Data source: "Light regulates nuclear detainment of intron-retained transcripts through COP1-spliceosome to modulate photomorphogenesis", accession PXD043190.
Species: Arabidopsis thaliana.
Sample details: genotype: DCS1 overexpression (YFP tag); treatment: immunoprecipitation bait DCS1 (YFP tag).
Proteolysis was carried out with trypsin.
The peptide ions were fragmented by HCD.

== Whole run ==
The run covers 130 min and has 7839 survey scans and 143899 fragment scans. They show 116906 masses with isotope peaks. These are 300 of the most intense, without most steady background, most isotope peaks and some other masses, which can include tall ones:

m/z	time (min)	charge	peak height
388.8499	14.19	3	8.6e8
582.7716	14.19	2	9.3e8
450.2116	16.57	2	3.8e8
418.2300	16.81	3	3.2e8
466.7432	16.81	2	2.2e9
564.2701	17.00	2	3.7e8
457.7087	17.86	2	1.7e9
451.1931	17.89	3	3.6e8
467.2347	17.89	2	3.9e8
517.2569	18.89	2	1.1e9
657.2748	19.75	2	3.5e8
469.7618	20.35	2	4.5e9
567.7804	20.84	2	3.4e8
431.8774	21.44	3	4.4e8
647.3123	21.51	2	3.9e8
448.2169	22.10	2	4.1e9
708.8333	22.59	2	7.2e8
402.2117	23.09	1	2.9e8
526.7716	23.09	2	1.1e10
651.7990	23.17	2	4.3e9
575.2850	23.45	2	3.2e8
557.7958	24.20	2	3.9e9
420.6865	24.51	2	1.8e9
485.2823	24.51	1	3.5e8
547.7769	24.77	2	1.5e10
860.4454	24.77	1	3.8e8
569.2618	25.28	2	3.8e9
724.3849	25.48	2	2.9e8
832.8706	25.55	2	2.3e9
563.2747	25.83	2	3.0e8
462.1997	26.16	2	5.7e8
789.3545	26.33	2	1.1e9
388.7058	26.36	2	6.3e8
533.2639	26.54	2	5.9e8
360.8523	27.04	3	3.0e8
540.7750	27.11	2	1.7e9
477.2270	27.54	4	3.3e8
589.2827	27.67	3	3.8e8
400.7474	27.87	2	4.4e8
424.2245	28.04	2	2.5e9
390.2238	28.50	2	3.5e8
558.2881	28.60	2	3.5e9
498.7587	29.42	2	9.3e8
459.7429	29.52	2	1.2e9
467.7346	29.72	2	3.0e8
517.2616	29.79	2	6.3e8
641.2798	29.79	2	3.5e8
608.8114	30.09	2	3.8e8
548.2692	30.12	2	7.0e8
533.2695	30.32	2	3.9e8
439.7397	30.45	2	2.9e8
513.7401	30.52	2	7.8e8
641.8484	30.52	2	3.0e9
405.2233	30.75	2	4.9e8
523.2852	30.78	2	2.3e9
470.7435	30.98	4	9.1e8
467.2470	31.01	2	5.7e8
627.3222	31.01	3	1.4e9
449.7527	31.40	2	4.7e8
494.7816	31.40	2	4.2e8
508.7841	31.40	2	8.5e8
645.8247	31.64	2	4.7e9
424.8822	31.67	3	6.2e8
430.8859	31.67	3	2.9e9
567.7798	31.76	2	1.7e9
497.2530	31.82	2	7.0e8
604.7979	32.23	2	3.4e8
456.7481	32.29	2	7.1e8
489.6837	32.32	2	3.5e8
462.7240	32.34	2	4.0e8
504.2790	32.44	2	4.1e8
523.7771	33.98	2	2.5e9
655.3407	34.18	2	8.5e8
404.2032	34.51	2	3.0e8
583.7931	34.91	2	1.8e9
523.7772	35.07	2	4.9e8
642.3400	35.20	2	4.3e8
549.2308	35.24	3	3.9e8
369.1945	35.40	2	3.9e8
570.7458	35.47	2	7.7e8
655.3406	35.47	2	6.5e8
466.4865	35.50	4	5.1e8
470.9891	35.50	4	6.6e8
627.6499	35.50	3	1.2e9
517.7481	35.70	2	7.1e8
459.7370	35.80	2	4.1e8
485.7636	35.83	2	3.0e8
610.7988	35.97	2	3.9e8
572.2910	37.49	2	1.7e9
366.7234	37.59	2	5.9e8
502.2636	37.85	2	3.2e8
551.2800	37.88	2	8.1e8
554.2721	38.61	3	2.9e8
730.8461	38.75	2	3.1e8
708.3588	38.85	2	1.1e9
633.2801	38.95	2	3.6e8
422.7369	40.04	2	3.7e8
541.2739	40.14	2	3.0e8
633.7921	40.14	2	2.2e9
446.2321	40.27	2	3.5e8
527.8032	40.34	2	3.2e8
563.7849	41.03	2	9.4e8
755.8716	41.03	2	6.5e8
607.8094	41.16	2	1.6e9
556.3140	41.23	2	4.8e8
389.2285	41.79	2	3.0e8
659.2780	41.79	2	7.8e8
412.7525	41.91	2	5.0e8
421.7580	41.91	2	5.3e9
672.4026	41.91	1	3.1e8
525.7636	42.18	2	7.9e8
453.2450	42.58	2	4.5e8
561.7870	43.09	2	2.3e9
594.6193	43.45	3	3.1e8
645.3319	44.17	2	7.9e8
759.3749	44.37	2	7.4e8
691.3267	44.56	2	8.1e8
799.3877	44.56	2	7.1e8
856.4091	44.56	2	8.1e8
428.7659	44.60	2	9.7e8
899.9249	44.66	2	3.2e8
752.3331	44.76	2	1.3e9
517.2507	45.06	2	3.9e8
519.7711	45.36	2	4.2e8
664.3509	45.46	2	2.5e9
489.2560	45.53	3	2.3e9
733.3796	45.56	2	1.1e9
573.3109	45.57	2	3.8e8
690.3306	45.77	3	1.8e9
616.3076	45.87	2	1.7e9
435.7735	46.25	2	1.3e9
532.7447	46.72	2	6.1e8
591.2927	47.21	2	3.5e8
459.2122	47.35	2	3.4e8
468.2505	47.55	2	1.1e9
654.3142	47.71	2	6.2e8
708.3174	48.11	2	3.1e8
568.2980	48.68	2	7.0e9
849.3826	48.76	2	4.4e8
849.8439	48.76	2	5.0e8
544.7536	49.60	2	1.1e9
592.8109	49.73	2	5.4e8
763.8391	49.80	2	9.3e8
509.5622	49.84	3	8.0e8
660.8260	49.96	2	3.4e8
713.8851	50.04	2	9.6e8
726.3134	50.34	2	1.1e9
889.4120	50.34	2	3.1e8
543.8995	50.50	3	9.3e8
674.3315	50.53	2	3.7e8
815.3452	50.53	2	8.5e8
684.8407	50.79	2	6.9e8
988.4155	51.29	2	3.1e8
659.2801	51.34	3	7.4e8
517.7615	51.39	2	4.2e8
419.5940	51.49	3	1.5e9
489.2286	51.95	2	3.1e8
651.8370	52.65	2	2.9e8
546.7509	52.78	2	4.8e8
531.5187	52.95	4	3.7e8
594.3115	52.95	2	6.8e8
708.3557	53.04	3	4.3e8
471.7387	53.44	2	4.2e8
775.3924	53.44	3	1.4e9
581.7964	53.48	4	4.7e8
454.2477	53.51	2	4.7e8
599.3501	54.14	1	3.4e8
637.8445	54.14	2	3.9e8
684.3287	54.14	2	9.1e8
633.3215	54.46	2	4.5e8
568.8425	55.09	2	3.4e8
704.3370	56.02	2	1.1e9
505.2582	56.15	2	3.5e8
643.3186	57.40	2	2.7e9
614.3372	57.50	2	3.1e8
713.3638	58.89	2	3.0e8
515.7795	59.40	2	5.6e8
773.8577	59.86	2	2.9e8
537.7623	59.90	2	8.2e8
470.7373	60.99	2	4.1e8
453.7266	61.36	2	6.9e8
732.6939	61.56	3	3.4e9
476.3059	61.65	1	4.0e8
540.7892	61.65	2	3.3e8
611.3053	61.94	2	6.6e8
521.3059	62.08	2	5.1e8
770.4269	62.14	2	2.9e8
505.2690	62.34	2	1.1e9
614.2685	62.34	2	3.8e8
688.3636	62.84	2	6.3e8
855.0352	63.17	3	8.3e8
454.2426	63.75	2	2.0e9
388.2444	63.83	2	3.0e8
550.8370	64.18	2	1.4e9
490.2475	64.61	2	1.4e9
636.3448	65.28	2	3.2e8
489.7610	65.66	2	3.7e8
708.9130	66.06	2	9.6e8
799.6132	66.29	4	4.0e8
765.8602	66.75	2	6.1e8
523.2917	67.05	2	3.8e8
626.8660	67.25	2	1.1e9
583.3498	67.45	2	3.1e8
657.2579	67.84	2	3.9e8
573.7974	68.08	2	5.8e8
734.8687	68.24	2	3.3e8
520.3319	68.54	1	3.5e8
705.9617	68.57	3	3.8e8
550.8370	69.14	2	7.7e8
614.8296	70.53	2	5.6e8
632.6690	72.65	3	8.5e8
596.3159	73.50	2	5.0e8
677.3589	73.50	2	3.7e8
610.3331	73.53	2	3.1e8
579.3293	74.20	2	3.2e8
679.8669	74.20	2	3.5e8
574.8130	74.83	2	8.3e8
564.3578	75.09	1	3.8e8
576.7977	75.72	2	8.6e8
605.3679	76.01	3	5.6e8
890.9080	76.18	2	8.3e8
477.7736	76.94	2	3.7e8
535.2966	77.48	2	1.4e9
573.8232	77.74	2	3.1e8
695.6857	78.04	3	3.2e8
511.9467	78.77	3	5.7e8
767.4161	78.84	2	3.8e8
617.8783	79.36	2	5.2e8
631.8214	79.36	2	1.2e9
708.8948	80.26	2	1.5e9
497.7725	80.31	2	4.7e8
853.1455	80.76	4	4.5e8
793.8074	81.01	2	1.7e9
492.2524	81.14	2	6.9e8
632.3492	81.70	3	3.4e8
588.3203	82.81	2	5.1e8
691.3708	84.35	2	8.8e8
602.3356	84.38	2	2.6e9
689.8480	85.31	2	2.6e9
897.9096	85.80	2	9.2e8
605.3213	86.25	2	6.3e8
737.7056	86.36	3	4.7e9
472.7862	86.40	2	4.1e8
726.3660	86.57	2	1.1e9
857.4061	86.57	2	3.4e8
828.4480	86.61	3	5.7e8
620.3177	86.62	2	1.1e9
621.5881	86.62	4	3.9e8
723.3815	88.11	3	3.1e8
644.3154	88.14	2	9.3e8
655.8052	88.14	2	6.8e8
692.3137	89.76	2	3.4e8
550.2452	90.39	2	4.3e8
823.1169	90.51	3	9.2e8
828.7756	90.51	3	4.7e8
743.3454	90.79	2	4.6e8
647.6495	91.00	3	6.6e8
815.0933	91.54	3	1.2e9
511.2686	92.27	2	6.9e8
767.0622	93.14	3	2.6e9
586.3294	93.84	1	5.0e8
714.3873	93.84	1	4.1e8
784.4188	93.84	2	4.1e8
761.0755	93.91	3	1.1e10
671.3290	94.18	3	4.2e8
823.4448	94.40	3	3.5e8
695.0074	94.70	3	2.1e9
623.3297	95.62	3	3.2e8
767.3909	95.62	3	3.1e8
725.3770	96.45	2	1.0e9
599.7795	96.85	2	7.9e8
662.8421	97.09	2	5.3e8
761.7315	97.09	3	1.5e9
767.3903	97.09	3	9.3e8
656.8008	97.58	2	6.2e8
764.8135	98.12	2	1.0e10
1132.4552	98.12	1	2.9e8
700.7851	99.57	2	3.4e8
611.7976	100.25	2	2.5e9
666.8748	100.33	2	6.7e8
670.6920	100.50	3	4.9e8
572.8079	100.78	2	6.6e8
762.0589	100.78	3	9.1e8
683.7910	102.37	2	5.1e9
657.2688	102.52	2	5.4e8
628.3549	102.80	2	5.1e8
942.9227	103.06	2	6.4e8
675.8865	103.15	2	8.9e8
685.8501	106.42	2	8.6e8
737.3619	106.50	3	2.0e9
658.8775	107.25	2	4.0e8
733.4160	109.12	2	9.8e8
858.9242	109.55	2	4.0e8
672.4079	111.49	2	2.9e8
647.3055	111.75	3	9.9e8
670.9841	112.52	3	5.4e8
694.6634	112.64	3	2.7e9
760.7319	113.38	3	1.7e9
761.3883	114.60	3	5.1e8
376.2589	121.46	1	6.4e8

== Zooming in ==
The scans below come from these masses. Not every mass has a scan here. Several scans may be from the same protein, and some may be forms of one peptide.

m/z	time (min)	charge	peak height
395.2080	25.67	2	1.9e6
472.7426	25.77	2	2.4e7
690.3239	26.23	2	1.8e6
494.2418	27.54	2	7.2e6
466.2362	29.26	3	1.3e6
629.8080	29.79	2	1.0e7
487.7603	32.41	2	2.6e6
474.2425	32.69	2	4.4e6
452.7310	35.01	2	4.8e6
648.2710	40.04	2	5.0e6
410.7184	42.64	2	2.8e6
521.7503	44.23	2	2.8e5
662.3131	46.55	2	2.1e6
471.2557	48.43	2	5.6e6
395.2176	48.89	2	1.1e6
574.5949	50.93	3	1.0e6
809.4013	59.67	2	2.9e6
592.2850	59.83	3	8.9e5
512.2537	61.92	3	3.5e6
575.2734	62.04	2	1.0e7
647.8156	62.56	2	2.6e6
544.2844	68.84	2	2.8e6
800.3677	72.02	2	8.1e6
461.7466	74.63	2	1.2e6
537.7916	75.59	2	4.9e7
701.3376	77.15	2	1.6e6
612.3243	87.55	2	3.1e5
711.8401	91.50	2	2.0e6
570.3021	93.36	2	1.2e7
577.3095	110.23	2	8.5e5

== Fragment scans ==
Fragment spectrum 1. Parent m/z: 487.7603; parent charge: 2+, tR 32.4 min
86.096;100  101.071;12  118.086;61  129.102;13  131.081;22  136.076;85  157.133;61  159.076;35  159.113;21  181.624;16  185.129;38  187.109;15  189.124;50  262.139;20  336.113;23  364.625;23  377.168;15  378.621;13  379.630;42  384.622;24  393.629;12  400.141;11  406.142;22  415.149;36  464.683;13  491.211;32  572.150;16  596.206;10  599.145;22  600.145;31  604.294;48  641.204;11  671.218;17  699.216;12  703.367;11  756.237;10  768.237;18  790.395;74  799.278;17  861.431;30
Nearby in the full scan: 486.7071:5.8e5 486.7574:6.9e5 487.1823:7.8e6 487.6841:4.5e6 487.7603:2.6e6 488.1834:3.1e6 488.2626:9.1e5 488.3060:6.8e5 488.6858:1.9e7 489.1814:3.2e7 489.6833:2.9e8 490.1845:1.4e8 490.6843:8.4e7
Match: LASVLNDDK 0.99
From: Uncharacterized protein (At5g28740, A0A178ULT4)
Peak annotations: y2 +DK = 262.139 | y3 +D = 377.168 | y4 +N = 491.211 | y5 +L = 604.294 | y6 +V = 703.367 | y7 +S = 790.395 | y8 +A = 861.431 | b2 +LA = 185.129 | y1-H2O = 129.102 | a2 = 157.133 | Imm-L/I = 86.096

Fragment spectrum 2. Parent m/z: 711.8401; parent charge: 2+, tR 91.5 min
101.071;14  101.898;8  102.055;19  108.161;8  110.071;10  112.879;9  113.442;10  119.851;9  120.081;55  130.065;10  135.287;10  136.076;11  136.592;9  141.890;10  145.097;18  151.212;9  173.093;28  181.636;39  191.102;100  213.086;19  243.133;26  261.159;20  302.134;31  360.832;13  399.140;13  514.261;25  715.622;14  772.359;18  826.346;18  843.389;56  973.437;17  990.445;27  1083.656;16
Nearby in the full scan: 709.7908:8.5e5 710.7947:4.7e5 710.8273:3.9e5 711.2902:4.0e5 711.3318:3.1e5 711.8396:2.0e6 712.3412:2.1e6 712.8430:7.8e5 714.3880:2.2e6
Match: TAQNVEEAFIETA 0.99
From: Ras-related protein RABB1b (RABB1B, Q38922)
Peak annotations: y2 +TA = 191.102 | b2 +TA = 173.093 | b5 +QNV = 514.261 | b7 +EE = 772.359 | b8 +A = 843.389 | b9 +F = 990.445 | y3-H2O = 302.134 | b8-NH3 = 826.346 | b9-NH3 = 973.437 | a2 = 145.097 | int. IE = 243.133 | int. FI = 261.159 | Imm-Q = 101.071 | Imm-E = 102.055 | Imm-F = 120.081

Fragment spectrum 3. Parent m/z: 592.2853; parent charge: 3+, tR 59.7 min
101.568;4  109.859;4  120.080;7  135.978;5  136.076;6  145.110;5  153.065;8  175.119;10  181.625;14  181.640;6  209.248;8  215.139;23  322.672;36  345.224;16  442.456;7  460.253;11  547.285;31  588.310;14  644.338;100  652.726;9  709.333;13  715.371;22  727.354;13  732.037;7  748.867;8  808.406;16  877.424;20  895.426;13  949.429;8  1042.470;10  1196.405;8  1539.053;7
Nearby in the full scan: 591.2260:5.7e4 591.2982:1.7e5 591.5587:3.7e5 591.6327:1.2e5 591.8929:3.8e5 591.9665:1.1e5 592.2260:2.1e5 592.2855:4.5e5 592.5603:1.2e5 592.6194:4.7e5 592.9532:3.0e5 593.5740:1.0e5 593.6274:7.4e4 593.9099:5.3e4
Match: ELFEHAVSM(+15.99)APSDAVR 0.99
From: Uncharacterized protein (At5g28740, A0A178ULT4)
Peak annotations: y1 +R = 175.119 | y3 +AV = 345.224 | y4 +D = 460.253 | y5 +S = 547.285 | y6 +P = 644.338 | y6++ = 322.672 | y7 +A = 715.371 | b6-H2O = 709.333 | b7-H2O = 808.406 | b8-H2O = 895.426 | b9-H2O = 1042.470 | a2 = 215.139 | Imm-F = 120.080

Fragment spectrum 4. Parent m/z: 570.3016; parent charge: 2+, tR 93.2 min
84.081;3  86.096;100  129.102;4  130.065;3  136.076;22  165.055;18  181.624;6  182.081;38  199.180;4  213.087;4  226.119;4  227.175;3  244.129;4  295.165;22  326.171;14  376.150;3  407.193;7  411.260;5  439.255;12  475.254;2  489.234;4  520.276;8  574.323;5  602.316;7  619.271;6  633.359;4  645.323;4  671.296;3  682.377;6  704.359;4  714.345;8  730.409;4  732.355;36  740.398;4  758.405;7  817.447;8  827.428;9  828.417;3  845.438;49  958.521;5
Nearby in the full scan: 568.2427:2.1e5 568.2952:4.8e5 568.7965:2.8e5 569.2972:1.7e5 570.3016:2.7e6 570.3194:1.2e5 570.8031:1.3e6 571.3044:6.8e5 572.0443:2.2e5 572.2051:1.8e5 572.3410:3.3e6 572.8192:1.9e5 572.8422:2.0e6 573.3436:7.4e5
Match: DKYPDLIIY 0.99
From: Delta-aminolevulinic acid dehydratase 1, chloroplastic (HEMB1, Q9SFH9)
Peak annotations: y1 +Y = 182.081 | y2 +I = 295.165 | b2 +DK = 244.129 | b3 +Y = 407.193 | b5 +PD = 619.271 | b6 +L = 732.355 | b7 +I = 845.438 | b8 +I = 958.521 | b2-H2O = 226.119 | b6-H2O = 714.345 | b7-H2O = 827.428 | b7-NH3 = 828.417 | a6 = 704.359 | a7 = 817.447 | int. LI-CO = 199.180 | int. PD = 213.087 | int. LI = 227.175 | int. PDL = 326.171 | int. YPD = 376.150 | int. PDLI = 439.255 | int. YPDL = 489.234 | Imm-K-NH3 = 84.081 | Imm-L/I = 86.096 | Imm-Y = 136.076

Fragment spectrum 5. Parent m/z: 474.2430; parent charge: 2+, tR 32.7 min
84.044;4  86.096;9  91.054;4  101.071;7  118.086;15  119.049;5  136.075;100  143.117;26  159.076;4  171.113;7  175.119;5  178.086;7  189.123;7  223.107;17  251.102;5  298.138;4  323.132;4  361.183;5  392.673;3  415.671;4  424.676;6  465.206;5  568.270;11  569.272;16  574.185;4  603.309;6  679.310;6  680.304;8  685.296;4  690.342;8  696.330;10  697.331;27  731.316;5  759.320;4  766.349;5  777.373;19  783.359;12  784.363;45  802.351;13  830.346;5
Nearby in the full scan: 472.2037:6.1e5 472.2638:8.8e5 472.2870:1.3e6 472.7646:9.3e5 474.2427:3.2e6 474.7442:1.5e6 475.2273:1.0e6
Match: GLSSEIADR 0.99
From: Histidine--tRNA ligase, cytoplasmic (At3g02760, F4IYF8)
Peak annotations: y1 +R = 175.119 | y3 +AD = 361.183 | y5 +EI = 603.309 | y6 +S = 690.342 | y7 +S = 777.373 | b2 +GL = 171.113 | a2 = 143.117 | Imm-E-H2O = 84.044 | Imm-L/I = 86.096

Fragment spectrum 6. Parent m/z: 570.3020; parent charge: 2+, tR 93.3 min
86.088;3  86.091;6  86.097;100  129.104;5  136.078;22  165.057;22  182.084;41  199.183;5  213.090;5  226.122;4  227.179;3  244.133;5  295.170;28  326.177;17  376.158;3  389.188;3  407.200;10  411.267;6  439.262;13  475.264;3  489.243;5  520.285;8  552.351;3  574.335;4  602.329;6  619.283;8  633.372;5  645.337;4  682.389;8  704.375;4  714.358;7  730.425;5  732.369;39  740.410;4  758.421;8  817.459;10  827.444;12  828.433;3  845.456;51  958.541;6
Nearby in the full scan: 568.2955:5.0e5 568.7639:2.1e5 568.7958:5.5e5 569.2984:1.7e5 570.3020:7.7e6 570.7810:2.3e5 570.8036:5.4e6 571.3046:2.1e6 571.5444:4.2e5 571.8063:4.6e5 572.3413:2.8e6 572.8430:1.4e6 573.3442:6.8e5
Same precursor as scan 4 and at about the same time. The peaks in common include scan 4's b2, b3, b5, b6, b7, b8, y1 and y2.
Match: DKYPDLIIY 0.99
From: Delta-aminolevulinic acid dehydratase 1, chloroplastic (HEMB1, Q9SFH9)
Peak annotations: y1 +Y = 182.084 | y2 +I = 295.170 | b2 +DK = 244.133 | b3 +Y = 407.200 | b5 +PD = 619.283 | b6 +L = 732.369 | b7 +I = 845.456 | b8 +I = 958.541 | b2-H2O = 226.122 | b3-H2O = 389.188 | b6-H2O = 714.358 | b7-H2O = 827.444 | b7-NH3 = 828.433 | a6 = 704.375 | a7 = 817.459 | int. LI-CO = 199.183 | int. PD = 213.090 | int. LI = 227.179 | int. PDL = 326.177 | int. YPD = 376.158 | int. PDLI = 439.262 | int. YPDL = 489.243 | int. PDLII = 552.351 | Imm-L/I = 86.097 | Imm-Y = 136.078

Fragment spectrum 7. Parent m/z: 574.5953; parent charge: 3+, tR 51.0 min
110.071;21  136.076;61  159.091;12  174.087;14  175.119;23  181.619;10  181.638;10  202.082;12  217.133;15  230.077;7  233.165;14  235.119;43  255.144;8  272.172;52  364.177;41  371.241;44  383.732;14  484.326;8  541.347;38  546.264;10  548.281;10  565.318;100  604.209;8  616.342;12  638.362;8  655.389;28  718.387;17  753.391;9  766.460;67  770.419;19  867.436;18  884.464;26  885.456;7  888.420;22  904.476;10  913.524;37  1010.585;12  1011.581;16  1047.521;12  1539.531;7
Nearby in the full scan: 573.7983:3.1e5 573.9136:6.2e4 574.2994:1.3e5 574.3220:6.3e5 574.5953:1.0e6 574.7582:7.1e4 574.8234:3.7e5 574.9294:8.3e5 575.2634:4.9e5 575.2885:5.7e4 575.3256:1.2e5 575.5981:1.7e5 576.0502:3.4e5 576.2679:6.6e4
Match: NSTGDEAYNDNGLVPR 0.99
From: Delta-aminolevulinic acid dehydratase 1, chloroplastic (HEMB1, Q9SFH9)
Peak annotations: y1 +R = 175.119 | y2 +P = 272.172 | y3 +V = 371.241 | y4 +L = 484.326 | y5 +G = 541.347 | y6 +N = 655.389 | y7 +D = 770.419 | y8 +N = 884.464 | y9 +Y = 1047.521 | b2 +NS = 202.082 | y2-NH3 = 255.144 | y6-NH3 = 638.362 | y7-NH3 = 753.391 | y8-NH3 = 867.436 | a2 = 174.087 | int. ND = 230.077 | Imm-Y = 136.076

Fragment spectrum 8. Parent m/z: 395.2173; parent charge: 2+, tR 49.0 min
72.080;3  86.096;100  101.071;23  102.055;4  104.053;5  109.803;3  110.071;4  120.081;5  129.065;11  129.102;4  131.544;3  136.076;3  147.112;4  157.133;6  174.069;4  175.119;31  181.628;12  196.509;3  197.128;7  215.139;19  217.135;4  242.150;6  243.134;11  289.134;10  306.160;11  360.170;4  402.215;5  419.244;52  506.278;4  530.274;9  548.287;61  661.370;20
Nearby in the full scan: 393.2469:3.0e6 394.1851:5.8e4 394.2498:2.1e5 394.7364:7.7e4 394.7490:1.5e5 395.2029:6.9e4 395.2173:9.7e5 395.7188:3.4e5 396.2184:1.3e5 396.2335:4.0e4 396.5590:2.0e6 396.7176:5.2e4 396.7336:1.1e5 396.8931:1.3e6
Match: GALELMR 0.90
From: Uncharacterized protein (At5g28740, A0A178ULT4)
Peak annotations: y1 +R = 175.119 | y2 +M = 306.160 | y3 +L = 419.244 | y4 +E = 548.287 | y5 +L = 661.370 | b2 +GA = 129.065 | b3 +L = 242.150 | y2-NH3 = 289.134 | y3-NH3 = 402.215 | y4-H2O = 530.274 | a2 = 101.071 | int. LE-CO = 215.139 | int. LE = 243.134 | Imm-L/I = 86.096 | Imm-E = 102.055 | Imm-M = 104.053

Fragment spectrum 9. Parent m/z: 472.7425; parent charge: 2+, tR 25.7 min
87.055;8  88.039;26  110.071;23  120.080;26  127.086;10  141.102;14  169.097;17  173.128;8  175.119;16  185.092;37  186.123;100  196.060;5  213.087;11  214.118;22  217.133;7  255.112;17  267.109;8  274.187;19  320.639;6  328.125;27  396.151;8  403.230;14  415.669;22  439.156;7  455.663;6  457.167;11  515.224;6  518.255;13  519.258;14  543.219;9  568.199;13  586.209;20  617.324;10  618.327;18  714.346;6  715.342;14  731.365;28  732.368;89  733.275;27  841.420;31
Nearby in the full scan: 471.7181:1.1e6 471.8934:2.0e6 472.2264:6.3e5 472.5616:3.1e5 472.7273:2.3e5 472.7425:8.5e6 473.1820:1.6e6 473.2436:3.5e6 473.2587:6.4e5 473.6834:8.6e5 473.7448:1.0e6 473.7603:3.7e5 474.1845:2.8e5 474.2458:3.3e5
Match: NVNVDEVR 0.99
From: hypothetical protein (AN1_LOCUS6189, A0A654EN28)
Peak annotations: y1 +R = 175.119 | y2 +V = 274.187 | y3 +E = 403.230 | y4 +D = 518.255 | y5 +V = 617.324 | y6 +N = 731.365 | b2 +NV = 214.118 | y6-NH3 = 714.346 | a1 = 87.055 | a2 = 186.123 | Imm-D = 88.039

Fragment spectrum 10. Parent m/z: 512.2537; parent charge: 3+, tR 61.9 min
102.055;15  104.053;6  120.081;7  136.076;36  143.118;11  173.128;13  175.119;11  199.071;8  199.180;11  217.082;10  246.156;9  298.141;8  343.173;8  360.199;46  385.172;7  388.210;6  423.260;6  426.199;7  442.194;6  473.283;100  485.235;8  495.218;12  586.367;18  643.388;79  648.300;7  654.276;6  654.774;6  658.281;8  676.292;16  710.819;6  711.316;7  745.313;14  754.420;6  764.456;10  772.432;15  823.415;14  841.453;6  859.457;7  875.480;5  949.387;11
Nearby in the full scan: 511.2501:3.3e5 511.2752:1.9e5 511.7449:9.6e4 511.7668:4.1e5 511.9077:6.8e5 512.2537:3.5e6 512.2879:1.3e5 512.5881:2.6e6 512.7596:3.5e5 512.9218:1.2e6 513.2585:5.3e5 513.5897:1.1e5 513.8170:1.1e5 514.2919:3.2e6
Match: SPAEGAYSEGLLNAR 0.99
From: hypothetical protein (AN1_LOCUS6189, A0A654EN28)
Peak annotations: y1 +R = 175.119 | y2 +A = 246.156 | y3 +N = 360.199 | y4 +L = 473.283 | y5 +L = 586.367 | y6 +G = 643.388 | y7 +E = 772.432 | y8 +S = 859.457 | b4 = 385.172 | b5 +G = 442.194 | b7 +AY = 676.292 | b10 +SEG = 949.387 | y3-NH3 = 343.173 | y7-H2O = 754.420 | y8-H2O = 841.453 | b6-H2O = 495.218 | b7-H2O = 658.281 | b8-H2O = 745.313 | a7 = 648.300 | int. SE-H2O = 199.071 | int. SE = 217.082 | int. PAE = 298.141 | int. PAEGA = 426.199 | Imm-E = 102.055 | Imm-Y = 136.076

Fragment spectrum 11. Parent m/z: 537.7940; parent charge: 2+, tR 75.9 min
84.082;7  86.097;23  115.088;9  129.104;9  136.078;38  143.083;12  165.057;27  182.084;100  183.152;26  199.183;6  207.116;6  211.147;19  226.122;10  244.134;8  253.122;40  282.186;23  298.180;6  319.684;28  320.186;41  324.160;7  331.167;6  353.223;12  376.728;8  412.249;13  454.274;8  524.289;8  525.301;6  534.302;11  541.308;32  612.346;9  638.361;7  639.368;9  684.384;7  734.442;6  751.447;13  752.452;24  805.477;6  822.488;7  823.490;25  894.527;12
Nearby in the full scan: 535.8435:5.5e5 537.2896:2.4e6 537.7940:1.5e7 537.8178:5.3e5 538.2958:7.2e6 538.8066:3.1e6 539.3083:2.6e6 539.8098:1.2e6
Match: DKSPLPIAAY 0.99
From: Delta-aminolevulinic acid dehydratase 1, chloroplastic (HEMB1, Q9SFH9)
Peak annotations: y1 +Y = 182.084 | y2 +A = 253.122 | y3 +A = 324.160 | y5 +PI = 534.302 | b2 +DK = 244.134 | b3 +S = 331.167 | b5 +PL = 541.308 | b6 +P = 638.361 | b6++ = 319.684 | b7 +I = 751.447 | b8 +A = 822.488 | b2-H2O = 226.122 | int. AA-CO = 115.088 | int. AA = 143.083 | int. PL-CO = 183.152 | int. PL = 211.147 | int. PIA = 282.186 | int. SPL = 298.180 | int. PIAA = 353.223 | Imm-K-NH3 = 84.082 | Imm-L/I = 86.097 | Imm-Y = 136.078

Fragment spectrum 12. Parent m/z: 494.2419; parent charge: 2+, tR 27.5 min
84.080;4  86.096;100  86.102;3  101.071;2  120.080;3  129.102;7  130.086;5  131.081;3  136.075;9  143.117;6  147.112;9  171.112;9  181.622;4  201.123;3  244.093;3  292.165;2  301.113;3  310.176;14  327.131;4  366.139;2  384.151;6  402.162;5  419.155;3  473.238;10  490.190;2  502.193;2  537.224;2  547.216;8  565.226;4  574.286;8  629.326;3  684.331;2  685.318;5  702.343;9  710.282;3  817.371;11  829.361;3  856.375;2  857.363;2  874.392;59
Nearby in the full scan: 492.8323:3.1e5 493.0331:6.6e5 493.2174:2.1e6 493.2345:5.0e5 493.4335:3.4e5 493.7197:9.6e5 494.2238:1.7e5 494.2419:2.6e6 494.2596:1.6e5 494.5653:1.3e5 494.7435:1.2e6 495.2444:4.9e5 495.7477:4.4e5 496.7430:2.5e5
Match: IGDQTYYK 0.99
From: PsbP domain-containing protein 6, chloroplastic (PPD6, Q9LXX5)
Peak annotations: y1 +K = 147.112 | y2 +Y = 310.176 | y3 +Y = 473.238 | y4 +T = 574.286 | y5 +Q = 702.343 | y6 +D = 817.371 | y7 +G = 874.392 | b2 +IG = 171.112 | y1-H2O = 129.102 | y1-NH3 = 130.086 | y2-H2O = 292.165 | y5-H2O = 684.331 | y5-NH3 = 685.318 | y7-H2O = 856.375 | y7-NH3 = 857.363 | a2 = 143.117 | int. DQ = 244.093 | int. GDQ = 301.113 | int. YY = 327.131 | int. GDQT = 402.162 | Imm-K-NH3 = 84.080 | Imm-L/I = 86.096 | Imm-Q = 101.071 | Imm-Y = 136.075

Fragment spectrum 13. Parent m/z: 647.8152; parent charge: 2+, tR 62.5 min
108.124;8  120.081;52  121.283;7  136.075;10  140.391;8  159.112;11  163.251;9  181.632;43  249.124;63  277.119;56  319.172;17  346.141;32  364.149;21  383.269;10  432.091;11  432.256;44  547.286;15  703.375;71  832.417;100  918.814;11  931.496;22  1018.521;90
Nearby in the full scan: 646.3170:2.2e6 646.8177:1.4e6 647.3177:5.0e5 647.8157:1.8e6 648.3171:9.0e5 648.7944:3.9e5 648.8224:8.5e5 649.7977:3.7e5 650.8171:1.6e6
Match: FESVEGVDIGSR 0.99
From: Carbon catabolite repressor protein 4 homolog 4 (CCR4-4, A8MS41)
Peak annotations: y3 +GSR = 319.172 | y4 +I = 432.256 | y5 +D = 547.286 | y7 +GV = 703.375 | y8 +E = 832.417 | y9 +V = 931.496 | y10 +S = 1018.521 | b2 +FE = 277.119 | b3 +S = 364.149 | b3-H2O = 346.141 | a2 = 249.124 | Imm-F = 120.081

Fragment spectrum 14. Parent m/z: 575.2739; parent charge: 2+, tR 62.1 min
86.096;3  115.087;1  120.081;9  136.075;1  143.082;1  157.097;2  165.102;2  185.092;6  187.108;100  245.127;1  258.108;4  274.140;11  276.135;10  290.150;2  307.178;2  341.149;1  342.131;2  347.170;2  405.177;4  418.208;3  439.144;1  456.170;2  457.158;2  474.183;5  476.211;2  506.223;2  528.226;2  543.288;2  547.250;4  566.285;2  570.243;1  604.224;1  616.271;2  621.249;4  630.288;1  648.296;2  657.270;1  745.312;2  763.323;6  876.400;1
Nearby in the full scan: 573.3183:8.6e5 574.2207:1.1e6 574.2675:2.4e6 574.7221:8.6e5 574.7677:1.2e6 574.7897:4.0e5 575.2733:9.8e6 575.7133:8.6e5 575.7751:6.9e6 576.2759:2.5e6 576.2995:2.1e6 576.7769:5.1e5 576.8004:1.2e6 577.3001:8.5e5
Match: AAFQETDISPA 0.99
From: Delta-aminolevulinic acid dehydratase 1, chloroplastic (HEMB1, Q9SFH9)
Peak annotations: y2 +PA = 187.108 | y3 +S = 274.140 | b2 +AA = 143.082 | b3 +F = 290.150 | b4 +Q = 418.208 | b5 +E = 547.250 | b6 +T = 648.296 | b7 +D = 763.323 | b8 +I = 876.400 | b6-H2O = 630.288 | b7-H2O = 745.312 | a2 = 115.087 | int. SP-CO = 157.097 | int. SP = 185.092 | int. QE = 258.108 | int. FQ = 276.135 | int. AFQ = 347.170 | int. FQE = 405.177 | int. QETD = 474.183 | int. AFQE = 476.211 | int. FQET = 506.223 | Imm-L/I = 86.096 | Imm-F = 120.081

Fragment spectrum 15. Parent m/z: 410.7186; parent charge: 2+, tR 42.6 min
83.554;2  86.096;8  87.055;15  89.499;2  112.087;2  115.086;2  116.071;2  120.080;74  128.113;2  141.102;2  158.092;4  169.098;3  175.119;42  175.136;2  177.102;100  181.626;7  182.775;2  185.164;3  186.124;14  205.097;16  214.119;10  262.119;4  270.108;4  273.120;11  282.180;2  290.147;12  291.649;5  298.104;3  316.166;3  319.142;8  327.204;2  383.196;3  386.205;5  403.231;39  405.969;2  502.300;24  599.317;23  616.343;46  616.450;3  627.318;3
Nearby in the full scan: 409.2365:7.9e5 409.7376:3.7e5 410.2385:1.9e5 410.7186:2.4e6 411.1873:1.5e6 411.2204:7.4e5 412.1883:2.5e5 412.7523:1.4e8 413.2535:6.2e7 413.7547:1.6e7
Match: GFNVIDR 0.99
From: Peroxidase 22 (PER22, P24102)
Peak annotations: y1 +R = 175.119 | y2 +D = 290.147 | y3 +I = 403.231 | y4 +V = 502.300 | y5 +N = 616.343 | b2 +GF = 205.097 | b3 +N = 319.142 | y1-NH3 = 158.092 | y2-NH3 = 273.120 | y3-NH3 = 386.205 | y5-NH3 = 599.317 | a2 = 177.102 | int. NV-CO = 186.124 | int. NV = 214.119 | int. FN = 262.119 | int. NVI = 327.204 | Imm-L/I = 86.096 | Imm-N = 87.055 | Imm-R-NH3 = 112.087 | Imm-F = 120.080

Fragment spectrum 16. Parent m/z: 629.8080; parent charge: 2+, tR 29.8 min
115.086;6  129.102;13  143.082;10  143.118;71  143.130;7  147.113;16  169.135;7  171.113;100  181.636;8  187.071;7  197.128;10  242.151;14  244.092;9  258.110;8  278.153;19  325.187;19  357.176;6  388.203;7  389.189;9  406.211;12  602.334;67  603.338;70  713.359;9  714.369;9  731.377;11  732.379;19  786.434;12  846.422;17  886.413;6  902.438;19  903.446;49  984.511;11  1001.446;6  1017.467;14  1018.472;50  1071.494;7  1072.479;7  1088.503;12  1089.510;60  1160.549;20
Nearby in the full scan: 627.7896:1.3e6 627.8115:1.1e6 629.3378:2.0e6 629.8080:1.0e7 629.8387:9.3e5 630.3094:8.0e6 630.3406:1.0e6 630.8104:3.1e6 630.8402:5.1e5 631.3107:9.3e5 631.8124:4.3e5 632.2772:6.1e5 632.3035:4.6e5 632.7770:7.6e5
Match: VAADGNEPVQMK 0.99
From: Uncharacterized protein (At5g28740, A0A178ULT4)
Peak annotations: y1 +K = 147.113 | y2 +M = 278.153 | y3 +Q = 406.211 | y5 +PV = 602.334 | y6 +E = 731.377 | y8 +GN = 902.438 | y9 +D = 1017.467 | y10 +A = 1088.503 | b2 +VA = 171.113 | b3 +A = 242.151 | b4 +D = 357.176 | y1-H2O = 129.102 | y3-H2O = 388.203 | y3-NH3 = 389.189 | y6-H2O = 713.359 | a2 = 143.118 | int. AA-CO = 115.086 | int. AA = 143.082 | int. PV-CO = 169.135 | int. AD = 187.071 | int. PV = 197.128 | int. NE = 244.092 | int. AAD = 258.110 | int. PVQ = 325.187

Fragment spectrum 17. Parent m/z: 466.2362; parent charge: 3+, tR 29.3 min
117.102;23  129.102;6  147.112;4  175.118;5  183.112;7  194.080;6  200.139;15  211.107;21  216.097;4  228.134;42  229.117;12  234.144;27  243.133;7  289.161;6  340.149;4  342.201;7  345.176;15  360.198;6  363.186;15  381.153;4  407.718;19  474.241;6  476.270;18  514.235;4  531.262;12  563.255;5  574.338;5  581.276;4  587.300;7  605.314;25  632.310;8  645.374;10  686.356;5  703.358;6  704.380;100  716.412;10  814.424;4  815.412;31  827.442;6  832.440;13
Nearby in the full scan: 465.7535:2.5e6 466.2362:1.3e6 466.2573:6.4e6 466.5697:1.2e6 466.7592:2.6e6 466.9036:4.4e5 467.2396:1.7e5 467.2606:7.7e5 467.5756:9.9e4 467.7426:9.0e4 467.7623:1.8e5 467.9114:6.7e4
Match: GGHELSLATGNAGGR 0.90
From: Superoxide dismutase [Cu-Zn] 1 (CSD1, P24704)
Peak annotations: y1 +R = 175.118 | y3 +GG = 289.161 | y4 +A = 360.198 | y5 +N = 474.241 | y6 +G = 531.262 | y7 +T = 632.310 | b4 = 381.153 | y6-NH3 = 514.235 | b6-H2O = 563.255

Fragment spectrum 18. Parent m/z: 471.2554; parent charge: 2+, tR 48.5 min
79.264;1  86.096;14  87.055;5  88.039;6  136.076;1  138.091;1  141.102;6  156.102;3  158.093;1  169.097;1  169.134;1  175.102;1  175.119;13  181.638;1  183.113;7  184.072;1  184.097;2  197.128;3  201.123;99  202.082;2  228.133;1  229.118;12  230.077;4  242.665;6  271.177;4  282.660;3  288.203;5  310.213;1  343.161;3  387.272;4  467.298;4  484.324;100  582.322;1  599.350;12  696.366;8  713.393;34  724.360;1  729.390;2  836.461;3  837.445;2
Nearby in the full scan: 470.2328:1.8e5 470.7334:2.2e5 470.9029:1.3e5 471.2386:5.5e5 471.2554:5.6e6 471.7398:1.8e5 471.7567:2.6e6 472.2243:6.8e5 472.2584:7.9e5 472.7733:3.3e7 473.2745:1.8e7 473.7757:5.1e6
Match: DLNDPLVR 0.95
From: Carbon catabolite repressor protein 4 homolog 4 (CCR4-4, A8MS41)
Peak annotations: y1 +R = 175.119 | y3 +LV = 387.272 | y4 +P = 484.324 | y4++ = 242.665 | y5 +D = 599.350 | y6 +N = 713.393 | b2 +DL = 229.118 | b3 +N = 343.161 | y1-NH3 = 158.093 | y4-NH3 = 467.298 | y5-NH3 = 582.322 | y6-NH3 = 696.366 | a1 = 88.039 | a2 = 201.123 | int. ND-CO = 202.082 | int. LN = 228.133 | int. ND = 230.077 | int. PLV = 310.213 | Imm-L/I = 86.096 | Imm-N = 87.055

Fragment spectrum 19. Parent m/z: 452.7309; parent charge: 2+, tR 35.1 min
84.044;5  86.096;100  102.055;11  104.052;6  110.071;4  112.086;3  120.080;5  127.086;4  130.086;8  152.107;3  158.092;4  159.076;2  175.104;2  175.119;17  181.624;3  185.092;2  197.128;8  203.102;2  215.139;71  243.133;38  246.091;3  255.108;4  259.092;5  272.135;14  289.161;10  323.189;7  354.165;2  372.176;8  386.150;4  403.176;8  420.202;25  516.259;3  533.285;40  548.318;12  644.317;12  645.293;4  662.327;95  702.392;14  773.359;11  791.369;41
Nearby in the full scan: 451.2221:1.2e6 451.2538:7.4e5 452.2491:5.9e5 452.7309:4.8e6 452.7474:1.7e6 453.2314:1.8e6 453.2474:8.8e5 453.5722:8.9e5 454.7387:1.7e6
Match: LEELMNR 0.99
From: Uncharacterized protein (At5g28740, A0A178ULT4)
Peak annotations: y1 +R = 175.119 | y2 +N = 289.161 | y3 +M = 420.202 | y4 +L = 533.285 | y5 +E = 662.327 | y6 +E = 791.369 | b2 +LE = 243.133 | b3 +E = 372.176 | y1-NH3 = 158.092 | y2-NH3 = 272.135 | y3-NH3 = 403.176 | y4-NH3 = 516.259 | y5-H2O = 644.317 | y6-H2O = 773.359 | b3-H2O = 354.165 | a2 = 215.139 | int. MN = 246.091 | int. EE = 259.092 | Imm-E-H2O = 84.044 | Imm-L/I = 86.096 | Imm-E = 102.055 | Imm-M = 104.052 | Imm-R-NH3 = 112.086

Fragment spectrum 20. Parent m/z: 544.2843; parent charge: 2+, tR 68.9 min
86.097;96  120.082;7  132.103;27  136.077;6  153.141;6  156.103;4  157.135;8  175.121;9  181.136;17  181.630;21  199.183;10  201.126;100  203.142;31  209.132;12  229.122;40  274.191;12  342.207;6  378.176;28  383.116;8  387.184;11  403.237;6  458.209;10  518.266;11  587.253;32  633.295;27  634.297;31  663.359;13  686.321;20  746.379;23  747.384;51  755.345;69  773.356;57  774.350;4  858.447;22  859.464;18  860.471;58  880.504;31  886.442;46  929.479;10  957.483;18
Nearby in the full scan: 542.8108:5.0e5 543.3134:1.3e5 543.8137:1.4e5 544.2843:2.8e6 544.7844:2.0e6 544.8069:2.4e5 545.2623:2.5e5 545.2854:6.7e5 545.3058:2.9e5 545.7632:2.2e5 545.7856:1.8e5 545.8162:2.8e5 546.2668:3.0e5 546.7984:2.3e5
Match: DILLDDEVR 0.99
From: Monothiol glutaredoxin-S17 (GRXS17, Q9ZPH2)
Peak annotations: y1 +R = 175.121 | y2 +V = 274.191 | y3 +E = 403.237 | y4 +D = 518.266 | y5 +D = 633.295 | y6 +L = 746.379 | y7 +L = 859.464 | b2 +DI = 229.122 | b3 +L = 342.207 | a2 = 201.126 | Imm-L/I = 86.097

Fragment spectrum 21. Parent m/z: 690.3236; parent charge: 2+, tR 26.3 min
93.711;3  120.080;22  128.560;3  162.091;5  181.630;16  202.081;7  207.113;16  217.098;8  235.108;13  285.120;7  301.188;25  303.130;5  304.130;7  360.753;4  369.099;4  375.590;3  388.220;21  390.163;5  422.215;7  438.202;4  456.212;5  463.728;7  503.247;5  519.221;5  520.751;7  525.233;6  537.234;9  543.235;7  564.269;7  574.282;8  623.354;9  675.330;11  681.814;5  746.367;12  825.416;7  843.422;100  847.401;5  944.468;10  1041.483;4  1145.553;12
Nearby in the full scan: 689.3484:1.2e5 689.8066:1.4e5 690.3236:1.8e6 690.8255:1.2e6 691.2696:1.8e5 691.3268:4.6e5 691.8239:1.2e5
Match: FSSNTPATADSPGK 0.99
From: Conserved oligomeric Golgi complex subunit 1 (COG1, Q9FFF3)
Peak annotations: y3 +PGK = 301.188 | y4 +S = 388.220 | y5 +D = 503.247 | y6 +A = 574.282 | y7 +T = 675.330 | y8 +A = 746.367 | y9 +P = 843.422 | y9++ = 422.215 | y10 +T = 944.468 | y12 +SN = 1145.553 | b2 +FS = 235.108 | b5 +SNT = 537.234 | y9-H2O = 825.416 | y10-H2O++ = 463.728 | y11-NH3 = 1041.483 | y11-H2O++ = 520.751 | y12-H2O++ = 564.269 | b2-H2O = 217.098 | b3-H2O = 304.130 | b5-H2O = 519.221 | a2 = 207.113 | prec-NH3++ = 681.814 | int. SN = 202.081 | int. SNT-H2O = 285.120 | int. SNT = 303.130 | int. SSNT = 390.163 | int. PATAD = 456.212 | Imm-F = 120.080

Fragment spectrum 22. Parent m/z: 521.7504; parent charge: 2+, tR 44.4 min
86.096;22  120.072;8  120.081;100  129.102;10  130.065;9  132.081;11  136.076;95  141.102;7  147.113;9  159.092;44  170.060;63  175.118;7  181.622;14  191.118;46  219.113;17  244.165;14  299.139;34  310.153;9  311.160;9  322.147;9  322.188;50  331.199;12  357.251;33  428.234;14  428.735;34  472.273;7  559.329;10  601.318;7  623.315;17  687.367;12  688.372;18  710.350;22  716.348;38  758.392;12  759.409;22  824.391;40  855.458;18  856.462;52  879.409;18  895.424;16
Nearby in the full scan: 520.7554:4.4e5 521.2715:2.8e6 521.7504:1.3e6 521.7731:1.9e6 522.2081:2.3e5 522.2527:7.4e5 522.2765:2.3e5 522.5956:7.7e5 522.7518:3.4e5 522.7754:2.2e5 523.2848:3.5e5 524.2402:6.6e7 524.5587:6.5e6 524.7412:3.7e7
Match: FANSSVDFR 0.99
From: Cytochrome P450 71B2 (CYP71B2, O65788)
Peak annotations: y1 +R = 175.118 | y2 +F = 322.188 | y5 +SVD = 623.315 | y6 +S = 710.350 | y7 +N = 824.391 | y8 +A = 895.424 | b2 +FA = 219.113 | a2 = 191.118 | Imm-F = 120.081

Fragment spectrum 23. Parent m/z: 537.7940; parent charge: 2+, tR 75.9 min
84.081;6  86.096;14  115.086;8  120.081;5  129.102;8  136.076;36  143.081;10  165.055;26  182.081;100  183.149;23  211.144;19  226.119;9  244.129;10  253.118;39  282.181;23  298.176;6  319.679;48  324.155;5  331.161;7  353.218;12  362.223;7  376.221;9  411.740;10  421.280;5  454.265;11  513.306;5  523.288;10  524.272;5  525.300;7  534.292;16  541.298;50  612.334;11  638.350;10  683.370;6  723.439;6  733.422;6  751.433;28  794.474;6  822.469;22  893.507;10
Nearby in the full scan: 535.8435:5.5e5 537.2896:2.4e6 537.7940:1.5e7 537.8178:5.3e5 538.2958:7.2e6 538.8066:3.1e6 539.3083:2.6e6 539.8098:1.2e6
Same precursor as scan 11 and at about the same time. Recurring here: that scan's b6, b6++, b7, b8, y1, y2, y3 and y5.
Match: DKSPLPIAAY 0.99
From: Delta-aminolevulinic acid dehydratase 1, chloroplastic (HEMB1, Q9SFH9)
Peak annotations: y1 +Y = 182.081 | y2 +A = 253.118 | y3 +A = 324.155 | y5 +PI = 534.292 | b2 +DK = 244.129 | b3 +S = 331.161 | b5 +PL = 541.298 | b6 +P = 638.350 | b6++ = 319.679 | b7 +I = 751.433 | b7++ = 376.221 | b8 +A = 822.469 | b8++ = 411.740 | b9 +A = 893.507 | b2-H2O = 226.119 | b5-H2O = 523.288 | b5-NH3 = 524.272 | b7-H2O = 733.422 | a5 = 513.306 | a7 = 723.439 | a8 = 794.474 | int. AA-CO = 115.086 | int. AA = 143.081 | int. PL-CO = 183.149 | int. PL = 211.144 | int. PIA = 282.181 | int. SPL = 298.176 | int. PIAA = 353.218 | int. PLPI = 421.280 | Imm-K-NH3 = 84.081 | Imm-L/I = 86.096 | Imm-Y = 136.076

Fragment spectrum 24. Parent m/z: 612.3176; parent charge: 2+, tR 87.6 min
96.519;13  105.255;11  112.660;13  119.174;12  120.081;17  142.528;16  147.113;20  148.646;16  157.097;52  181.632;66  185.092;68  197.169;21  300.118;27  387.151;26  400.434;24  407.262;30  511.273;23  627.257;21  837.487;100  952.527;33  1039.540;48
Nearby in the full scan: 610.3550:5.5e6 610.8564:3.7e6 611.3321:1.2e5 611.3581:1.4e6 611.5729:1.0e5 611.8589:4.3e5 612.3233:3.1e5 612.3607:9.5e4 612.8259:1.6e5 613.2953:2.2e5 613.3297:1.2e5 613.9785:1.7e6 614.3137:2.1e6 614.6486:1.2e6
Match: SPSDPSFVLFK 0.99
From: PsbP domain-containing protein 6, chloroplastic (PPD6, Q9LXX5)
Peak annotations: y1 +K = 147.113 | y3 +LF = 407.262 | y7 = 837.487 | y8 +D = 952.527 | y9 +S = 1039.540 | b2 +SP = 185.092 | b4 +SD = 387.151 | y9-H2O++ = 511.273 | a2 = 157.097 | int. PSD = 300.118 | Imm-F = 120.081

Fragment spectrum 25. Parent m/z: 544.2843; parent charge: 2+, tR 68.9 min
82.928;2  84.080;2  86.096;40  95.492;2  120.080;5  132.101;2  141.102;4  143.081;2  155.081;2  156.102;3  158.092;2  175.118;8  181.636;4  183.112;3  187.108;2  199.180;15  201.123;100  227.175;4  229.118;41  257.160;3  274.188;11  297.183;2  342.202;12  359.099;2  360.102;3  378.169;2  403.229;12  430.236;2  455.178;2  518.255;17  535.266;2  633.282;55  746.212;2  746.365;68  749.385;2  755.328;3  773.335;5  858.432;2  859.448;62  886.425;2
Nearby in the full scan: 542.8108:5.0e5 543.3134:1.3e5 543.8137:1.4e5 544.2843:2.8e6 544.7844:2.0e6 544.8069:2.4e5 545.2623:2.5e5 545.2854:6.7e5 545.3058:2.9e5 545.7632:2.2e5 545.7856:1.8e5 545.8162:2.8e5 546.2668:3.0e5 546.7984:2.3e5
The same precursor as scan 20 and at about the same time. The peaks in common include scan 20's b3, y1, y2, y3, y4, y5, y6 and y7.
Match: DILLDDEVR 0.99
From: Monothiol glutaredoxin-S17 (GRXS17, Q9ZPH2)
Peak annotations: y1 +R = 175.118 | y2 +V = 274.188 | y3 +E = 403.229 | y4 +D = 518.255 | y5 +D = 633.282 | y6 +L = 746.365 | y7 +L = 859.448 | b2 +DI = 229.118 | b3 +L = 342.202 | y1-NH3 = 158.092 | y2-NH3 = 257.160 | a2 = 201.123 | int. IL-CO = 199.180 | int. IL = 227.175 | int. DDE = 360.102 | Imm-L/I = 86.096

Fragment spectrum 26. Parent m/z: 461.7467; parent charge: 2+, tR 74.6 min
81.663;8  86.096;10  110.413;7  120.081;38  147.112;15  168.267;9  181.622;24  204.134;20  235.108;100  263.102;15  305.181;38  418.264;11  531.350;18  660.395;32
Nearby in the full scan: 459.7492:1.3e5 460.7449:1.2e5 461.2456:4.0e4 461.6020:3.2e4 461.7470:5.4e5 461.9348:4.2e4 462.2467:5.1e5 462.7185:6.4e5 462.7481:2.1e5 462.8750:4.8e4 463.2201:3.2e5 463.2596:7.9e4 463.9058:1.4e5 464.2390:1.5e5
Match: DFELLTGK 0.99
From: hypothetical protein (AN1_LOCUS6189, A0A654EN28)
Peak annotations: y1 +K = 147.112 | y2 +G = 204.134 | y3 +T = 305.181 | y4 +L = 418.264 | y5 +L = 531.350 | y6 +E = 660.395 | b2 +DF = 263.102 | a2 = 235.108 | Imm-L/I = 86.096 | Imm-F = 120.081

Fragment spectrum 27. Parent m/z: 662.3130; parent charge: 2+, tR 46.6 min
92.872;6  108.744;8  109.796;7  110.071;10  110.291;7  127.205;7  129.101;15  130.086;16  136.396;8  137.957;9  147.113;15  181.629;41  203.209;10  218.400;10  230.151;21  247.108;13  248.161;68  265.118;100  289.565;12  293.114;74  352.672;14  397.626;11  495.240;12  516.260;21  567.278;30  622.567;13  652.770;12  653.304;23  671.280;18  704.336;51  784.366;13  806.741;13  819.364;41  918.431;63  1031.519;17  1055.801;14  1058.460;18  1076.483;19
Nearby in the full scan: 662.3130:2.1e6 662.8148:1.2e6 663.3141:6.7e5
Match: EYIVDHGFDTK 0.99
From: Rubisco accumulation factor 1.1, chloroplastic (RAF1.1, Q9LKR8)
Peak annotations: y1 +K = 147.113 | y2 +T = 248.161 | y5 +GFD = 567.278 | y6 +H = 704.336 | y6++ = 352.672 | y7 +D = 819.364 | y8 +V = 918.431 | y9 +I = 1031.519 | y9++ = 516.260 | b2 +EY = 293.114 | y1-H2O = 129.101 | y1-NH3 = 130.086 | y2-H2O = 230.151 | b9-H2O = 1058.460 | a2 = 265.118 | prec-H2O++ = 653.304 | Imm-H = 110.071

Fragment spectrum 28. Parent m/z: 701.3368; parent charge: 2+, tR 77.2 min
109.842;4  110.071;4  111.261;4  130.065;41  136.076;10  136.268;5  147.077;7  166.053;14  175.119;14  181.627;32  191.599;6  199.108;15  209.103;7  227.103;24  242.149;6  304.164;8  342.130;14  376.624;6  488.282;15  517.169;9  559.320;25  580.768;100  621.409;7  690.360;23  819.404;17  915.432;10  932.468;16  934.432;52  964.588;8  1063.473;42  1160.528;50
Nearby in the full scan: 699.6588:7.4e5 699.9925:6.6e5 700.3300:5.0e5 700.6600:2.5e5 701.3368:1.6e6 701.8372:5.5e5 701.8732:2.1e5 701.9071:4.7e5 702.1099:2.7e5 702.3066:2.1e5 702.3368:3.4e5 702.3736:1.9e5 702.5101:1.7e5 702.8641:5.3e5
Match: AGLPEDEMAALER 0.99
From: Uncharacterized protein (At5g28740, A0A178ULT4)
Peak annotations: y1 +R = 175.119 | y2 +E = 304.164 | y4 +AL = 488.282 | y5 +A = 559.320 | y6 +M = 690.360 | y7 +E = 819.404 | y8 +D = 934.432 | y9 +E = 1063.473 | y10 +P = 1160.528 | y10++ = 580.768 | b3 +AGL = 242.149 | int. PE-CO = 199.108 | int. PE = 227.103 | int. PED = 342.130

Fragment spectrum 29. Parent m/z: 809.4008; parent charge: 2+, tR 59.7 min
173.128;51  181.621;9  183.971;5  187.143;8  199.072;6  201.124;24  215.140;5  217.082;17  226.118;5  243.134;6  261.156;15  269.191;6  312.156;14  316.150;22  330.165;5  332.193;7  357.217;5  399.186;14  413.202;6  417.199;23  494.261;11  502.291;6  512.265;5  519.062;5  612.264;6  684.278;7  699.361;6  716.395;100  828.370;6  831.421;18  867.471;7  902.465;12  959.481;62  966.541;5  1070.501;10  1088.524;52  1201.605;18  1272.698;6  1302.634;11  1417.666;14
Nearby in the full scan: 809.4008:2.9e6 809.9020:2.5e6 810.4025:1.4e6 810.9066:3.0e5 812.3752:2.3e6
Match: TVDTLEGADPSSLANK 0.99
From: Monothiol glutaredoxin-S17 (GRXS17, Q9ZPH2)
Peak annotations: y2 +NK = 261.156 | y3 +A = 332.193 | y7 = 716.395 | y8 +D = 831.421 | y9 +A = 902.465 | y10 +G = 959.481 | y11 +E = 1088.524 | y12 +L = 1201.605 | b2 +TV = 201.124 | b3 +D = 316.150 | b4 +T = 417.199 | y7-NH3 = 699.361 | b4-H2O = 399.186 | a2 = 173.128 | int. TL-CO = 187.143 | int. DT-H2O = 199.072 | int. TL = 215.140 | int. DT = 217.082 | int. LE = 243.134 | int. DTL-H2O = 312.156 | int. DTL = 330.165

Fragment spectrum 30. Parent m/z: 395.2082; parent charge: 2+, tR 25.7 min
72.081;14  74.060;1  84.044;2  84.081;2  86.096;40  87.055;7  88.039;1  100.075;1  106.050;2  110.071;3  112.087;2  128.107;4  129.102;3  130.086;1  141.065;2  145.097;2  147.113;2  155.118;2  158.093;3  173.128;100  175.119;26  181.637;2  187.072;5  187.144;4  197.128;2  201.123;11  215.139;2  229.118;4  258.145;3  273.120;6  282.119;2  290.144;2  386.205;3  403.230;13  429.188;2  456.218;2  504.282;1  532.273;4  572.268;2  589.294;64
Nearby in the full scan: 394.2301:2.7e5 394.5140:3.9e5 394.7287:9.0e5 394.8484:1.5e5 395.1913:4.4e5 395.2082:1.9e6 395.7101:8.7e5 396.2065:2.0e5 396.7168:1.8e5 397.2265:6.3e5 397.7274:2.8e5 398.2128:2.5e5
Match: SLGEIDR 0.95
From: Uncharacterized protein (At5g28740, A0A178ULT4)
Peak annotations: y1 +R = 175.119 | y2 +D = 290.144 | y3 +I = 403.230 | y4 +E = 532.273 | y5 +G = 589.294 | b2 +SL = 201.123 | b3 +G = 258.145 | y1-NH3 = 158.093 | y2-NH3 = 273.120 | y5-NH3 = 572.268 | a2 = 173.128 | prec-H2O++ = 386.205 | int. GE = 187.072 | int. ID = 229.118 | Imm-E-H2O = 84.044 | Imm-L/I = 86.096 | Imm-D = 88.039 | Imm-R-NH3 = 112.087

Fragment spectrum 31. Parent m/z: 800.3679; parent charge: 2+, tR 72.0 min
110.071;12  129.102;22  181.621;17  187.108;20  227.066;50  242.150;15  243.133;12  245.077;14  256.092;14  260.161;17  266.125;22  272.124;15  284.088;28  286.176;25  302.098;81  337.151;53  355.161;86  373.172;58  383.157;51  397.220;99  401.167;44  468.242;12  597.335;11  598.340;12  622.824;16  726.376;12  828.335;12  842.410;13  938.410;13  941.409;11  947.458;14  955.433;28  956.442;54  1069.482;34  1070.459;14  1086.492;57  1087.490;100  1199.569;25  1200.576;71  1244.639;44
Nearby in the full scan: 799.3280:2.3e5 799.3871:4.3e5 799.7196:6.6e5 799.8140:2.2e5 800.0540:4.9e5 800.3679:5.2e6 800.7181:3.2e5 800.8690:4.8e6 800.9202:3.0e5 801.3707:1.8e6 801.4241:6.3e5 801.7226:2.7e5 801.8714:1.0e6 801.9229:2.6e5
Match: EDGVIMNDETVHQL 0.99
From: Delta-aminolevulinic acid dehydratase 1, chloroplastic (HEMB1, Q9SFH9)
Peak annotations: y2 +QL = 260.161 | y3 +H = 397.220 | y5 +TV = 597.335 | y6 +E = 726.376 | y9 +MND = 1086.492 | y10 +I = 1199.569 | b2 +ED = 245.077 | b3 +G = 302.098 | b4 +V = 401.167 | y2-H2O = 242.150 | y2-NH3 = 243.133 | y8-NH3 = 938.410 | b2-H2O = 227.066 | b3-H2O = 284.088 | b4-H2O = 383.157 | a4 = 373.172 | int. HQ = 266.125 | int. DGV = 272.124 | Imm-H = 110.071

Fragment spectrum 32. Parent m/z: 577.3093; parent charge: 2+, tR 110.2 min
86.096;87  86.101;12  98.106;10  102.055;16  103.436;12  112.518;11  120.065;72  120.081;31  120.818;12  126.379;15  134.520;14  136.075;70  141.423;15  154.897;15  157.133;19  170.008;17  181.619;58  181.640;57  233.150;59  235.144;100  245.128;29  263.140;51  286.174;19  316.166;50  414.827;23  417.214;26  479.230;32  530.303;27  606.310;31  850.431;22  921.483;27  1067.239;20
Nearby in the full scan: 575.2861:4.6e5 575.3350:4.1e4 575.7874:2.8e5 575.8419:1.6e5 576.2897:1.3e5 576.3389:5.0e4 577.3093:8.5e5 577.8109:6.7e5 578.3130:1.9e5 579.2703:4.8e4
Match: YVLETPFALT 0.99
From: PsbP domain-containing protein 6, chloroplastic (PPD6, Q9LXX5)
Peak annotations: y1 +T = 120.065 | y2 +L = 233.150 | b2 +YV = 263.140 | b5 +LET = 606.310 | b7 +PF = 850.431 | b8 +A = 921.483 | y1-H2O = 102.055 | y3-H2O = 286.174 | y5-H2O = 530.303 | b2-H2O = 245.128 | a2 = 235.144 | int. PFA = 316.166 | int. TPFA = 417.214 | Imm-L/I = 86.096 | Imm-F = 120.081 | Imm-Y = 136.075

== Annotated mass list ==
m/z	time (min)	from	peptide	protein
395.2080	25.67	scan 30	SLGEIDR	Uncharacterized protein (A0A178ULT4)
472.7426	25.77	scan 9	NVNVDEVR	hypothetical protein (A0A654EN28)
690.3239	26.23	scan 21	FSSNTPATADSPGK	COG1
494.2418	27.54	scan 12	IGDQTYYK	PPD6
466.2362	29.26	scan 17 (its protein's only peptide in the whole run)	GGHELSLATGNAGGR	CSD1 (rests on one peptide)
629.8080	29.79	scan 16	VAADGNEPVQMK	Uncharacterized protein (A0A178ULT4)
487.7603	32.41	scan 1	LASVLNDDK	Uncharacterized protein (A0A178ULT4)
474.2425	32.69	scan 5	GLSSEIADR	At3g02760
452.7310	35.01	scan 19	LEELMNR	Uncharacterized protein (A0A178ULT4)
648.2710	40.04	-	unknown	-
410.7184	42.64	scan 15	GFNVIDR	PER22
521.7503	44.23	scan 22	FANSSVDFR	CYP71B2
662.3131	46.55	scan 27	EYIVDHGFDTK	RAF1.1
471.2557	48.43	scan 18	DLNDPLVR	CCR4-4
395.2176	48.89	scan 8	GALELMR	Uncharacterized protein (A0A178ULT4)
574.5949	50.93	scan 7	NSTGDEAYNDNGLVPR	HEMB1
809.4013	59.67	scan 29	TVDTLEGADPSSLANK	GRXS17
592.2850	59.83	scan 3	ELFEHAVSM(+15.99)APSDAVR	Uncharacterized protein (A0A178ULT4)
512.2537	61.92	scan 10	SPAEGAYSEGLLNAR	hypothetical protein (A0A654EN28)
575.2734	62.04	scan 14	AAFQETDISPA	HEMB1
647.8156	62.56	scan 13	FESVEGVDIGSR	CCR4-4
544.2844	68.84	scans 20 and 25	DILLDDEVR	GRXS17
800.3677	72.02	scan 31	EDGVIMNDETVHQL	HEMB1
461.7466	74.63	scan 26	DFELLTGK	hypothetical protein (A0A654EN28)
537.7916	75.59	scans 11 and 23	DKSPLPIAAY	HEMB1
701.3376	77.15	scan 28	AGLPEDEMAALER	Uncharacterized protein (A0A178ULT4)
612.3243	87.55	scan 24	SPSDPSFVLFK	PPD6
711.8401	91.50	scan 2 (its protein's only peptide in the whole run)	TAQNVEEAFIETA	RABB1B (rests on one peptide)
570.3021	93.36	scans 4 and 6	DKYPDLIIY	HEMB1
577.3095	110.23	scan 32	YVLETPFALT	PPD6

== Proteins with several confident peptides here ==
- Scans 1, 3, 8, 16, 19, 28 and 30: 7 peptides of Uncharacterized protein (At5g28740, A0A178ULT4). These scans cover residues 193-201, 362-368, 479-485, 499-510, 609-624, 709-715 and 796-808 of its 917 residues.
- Scans 4, 6, 7, 11, 14, 23 and 31: 5 peptides of Delta-aminolevulinic acid dehydratase 1, chloroplastic (HEMB1, Q9SFH9). These scans cover residues 119-129, 188-203, 210-218, 237-250 and 365-374 of its 430 residues.
- Scans 9, 10 and 26: 3 peptides of hypothetical protein (AN1_LOCUS6189, A0A654EN28). These scans cover residues 121-135, 220-227 and 260-267 of its 287 residues.
- Scans 12, 24 and 32: 3 peptides of PsbP domain-containing protein 6, chloroplastic (PPD6, Q9LXX5). These scans cover residues 79-89 and 202-219 of its 262 residues.
- Scans 13 and 18: 2 peptides of Carbon catabolite repressor protein 4 homolog 4 (CCR4-4, A8MS41). These scans cover residues 39-50 and 229-236 of its 417 residues.
- Scans 20, 25 and 29: 2 peptides of Monothiol glutaredoxin-S17 (GRXS17, Q9ZPH2). These scans cover residues 86-101 and 330-338 of its 488 residues.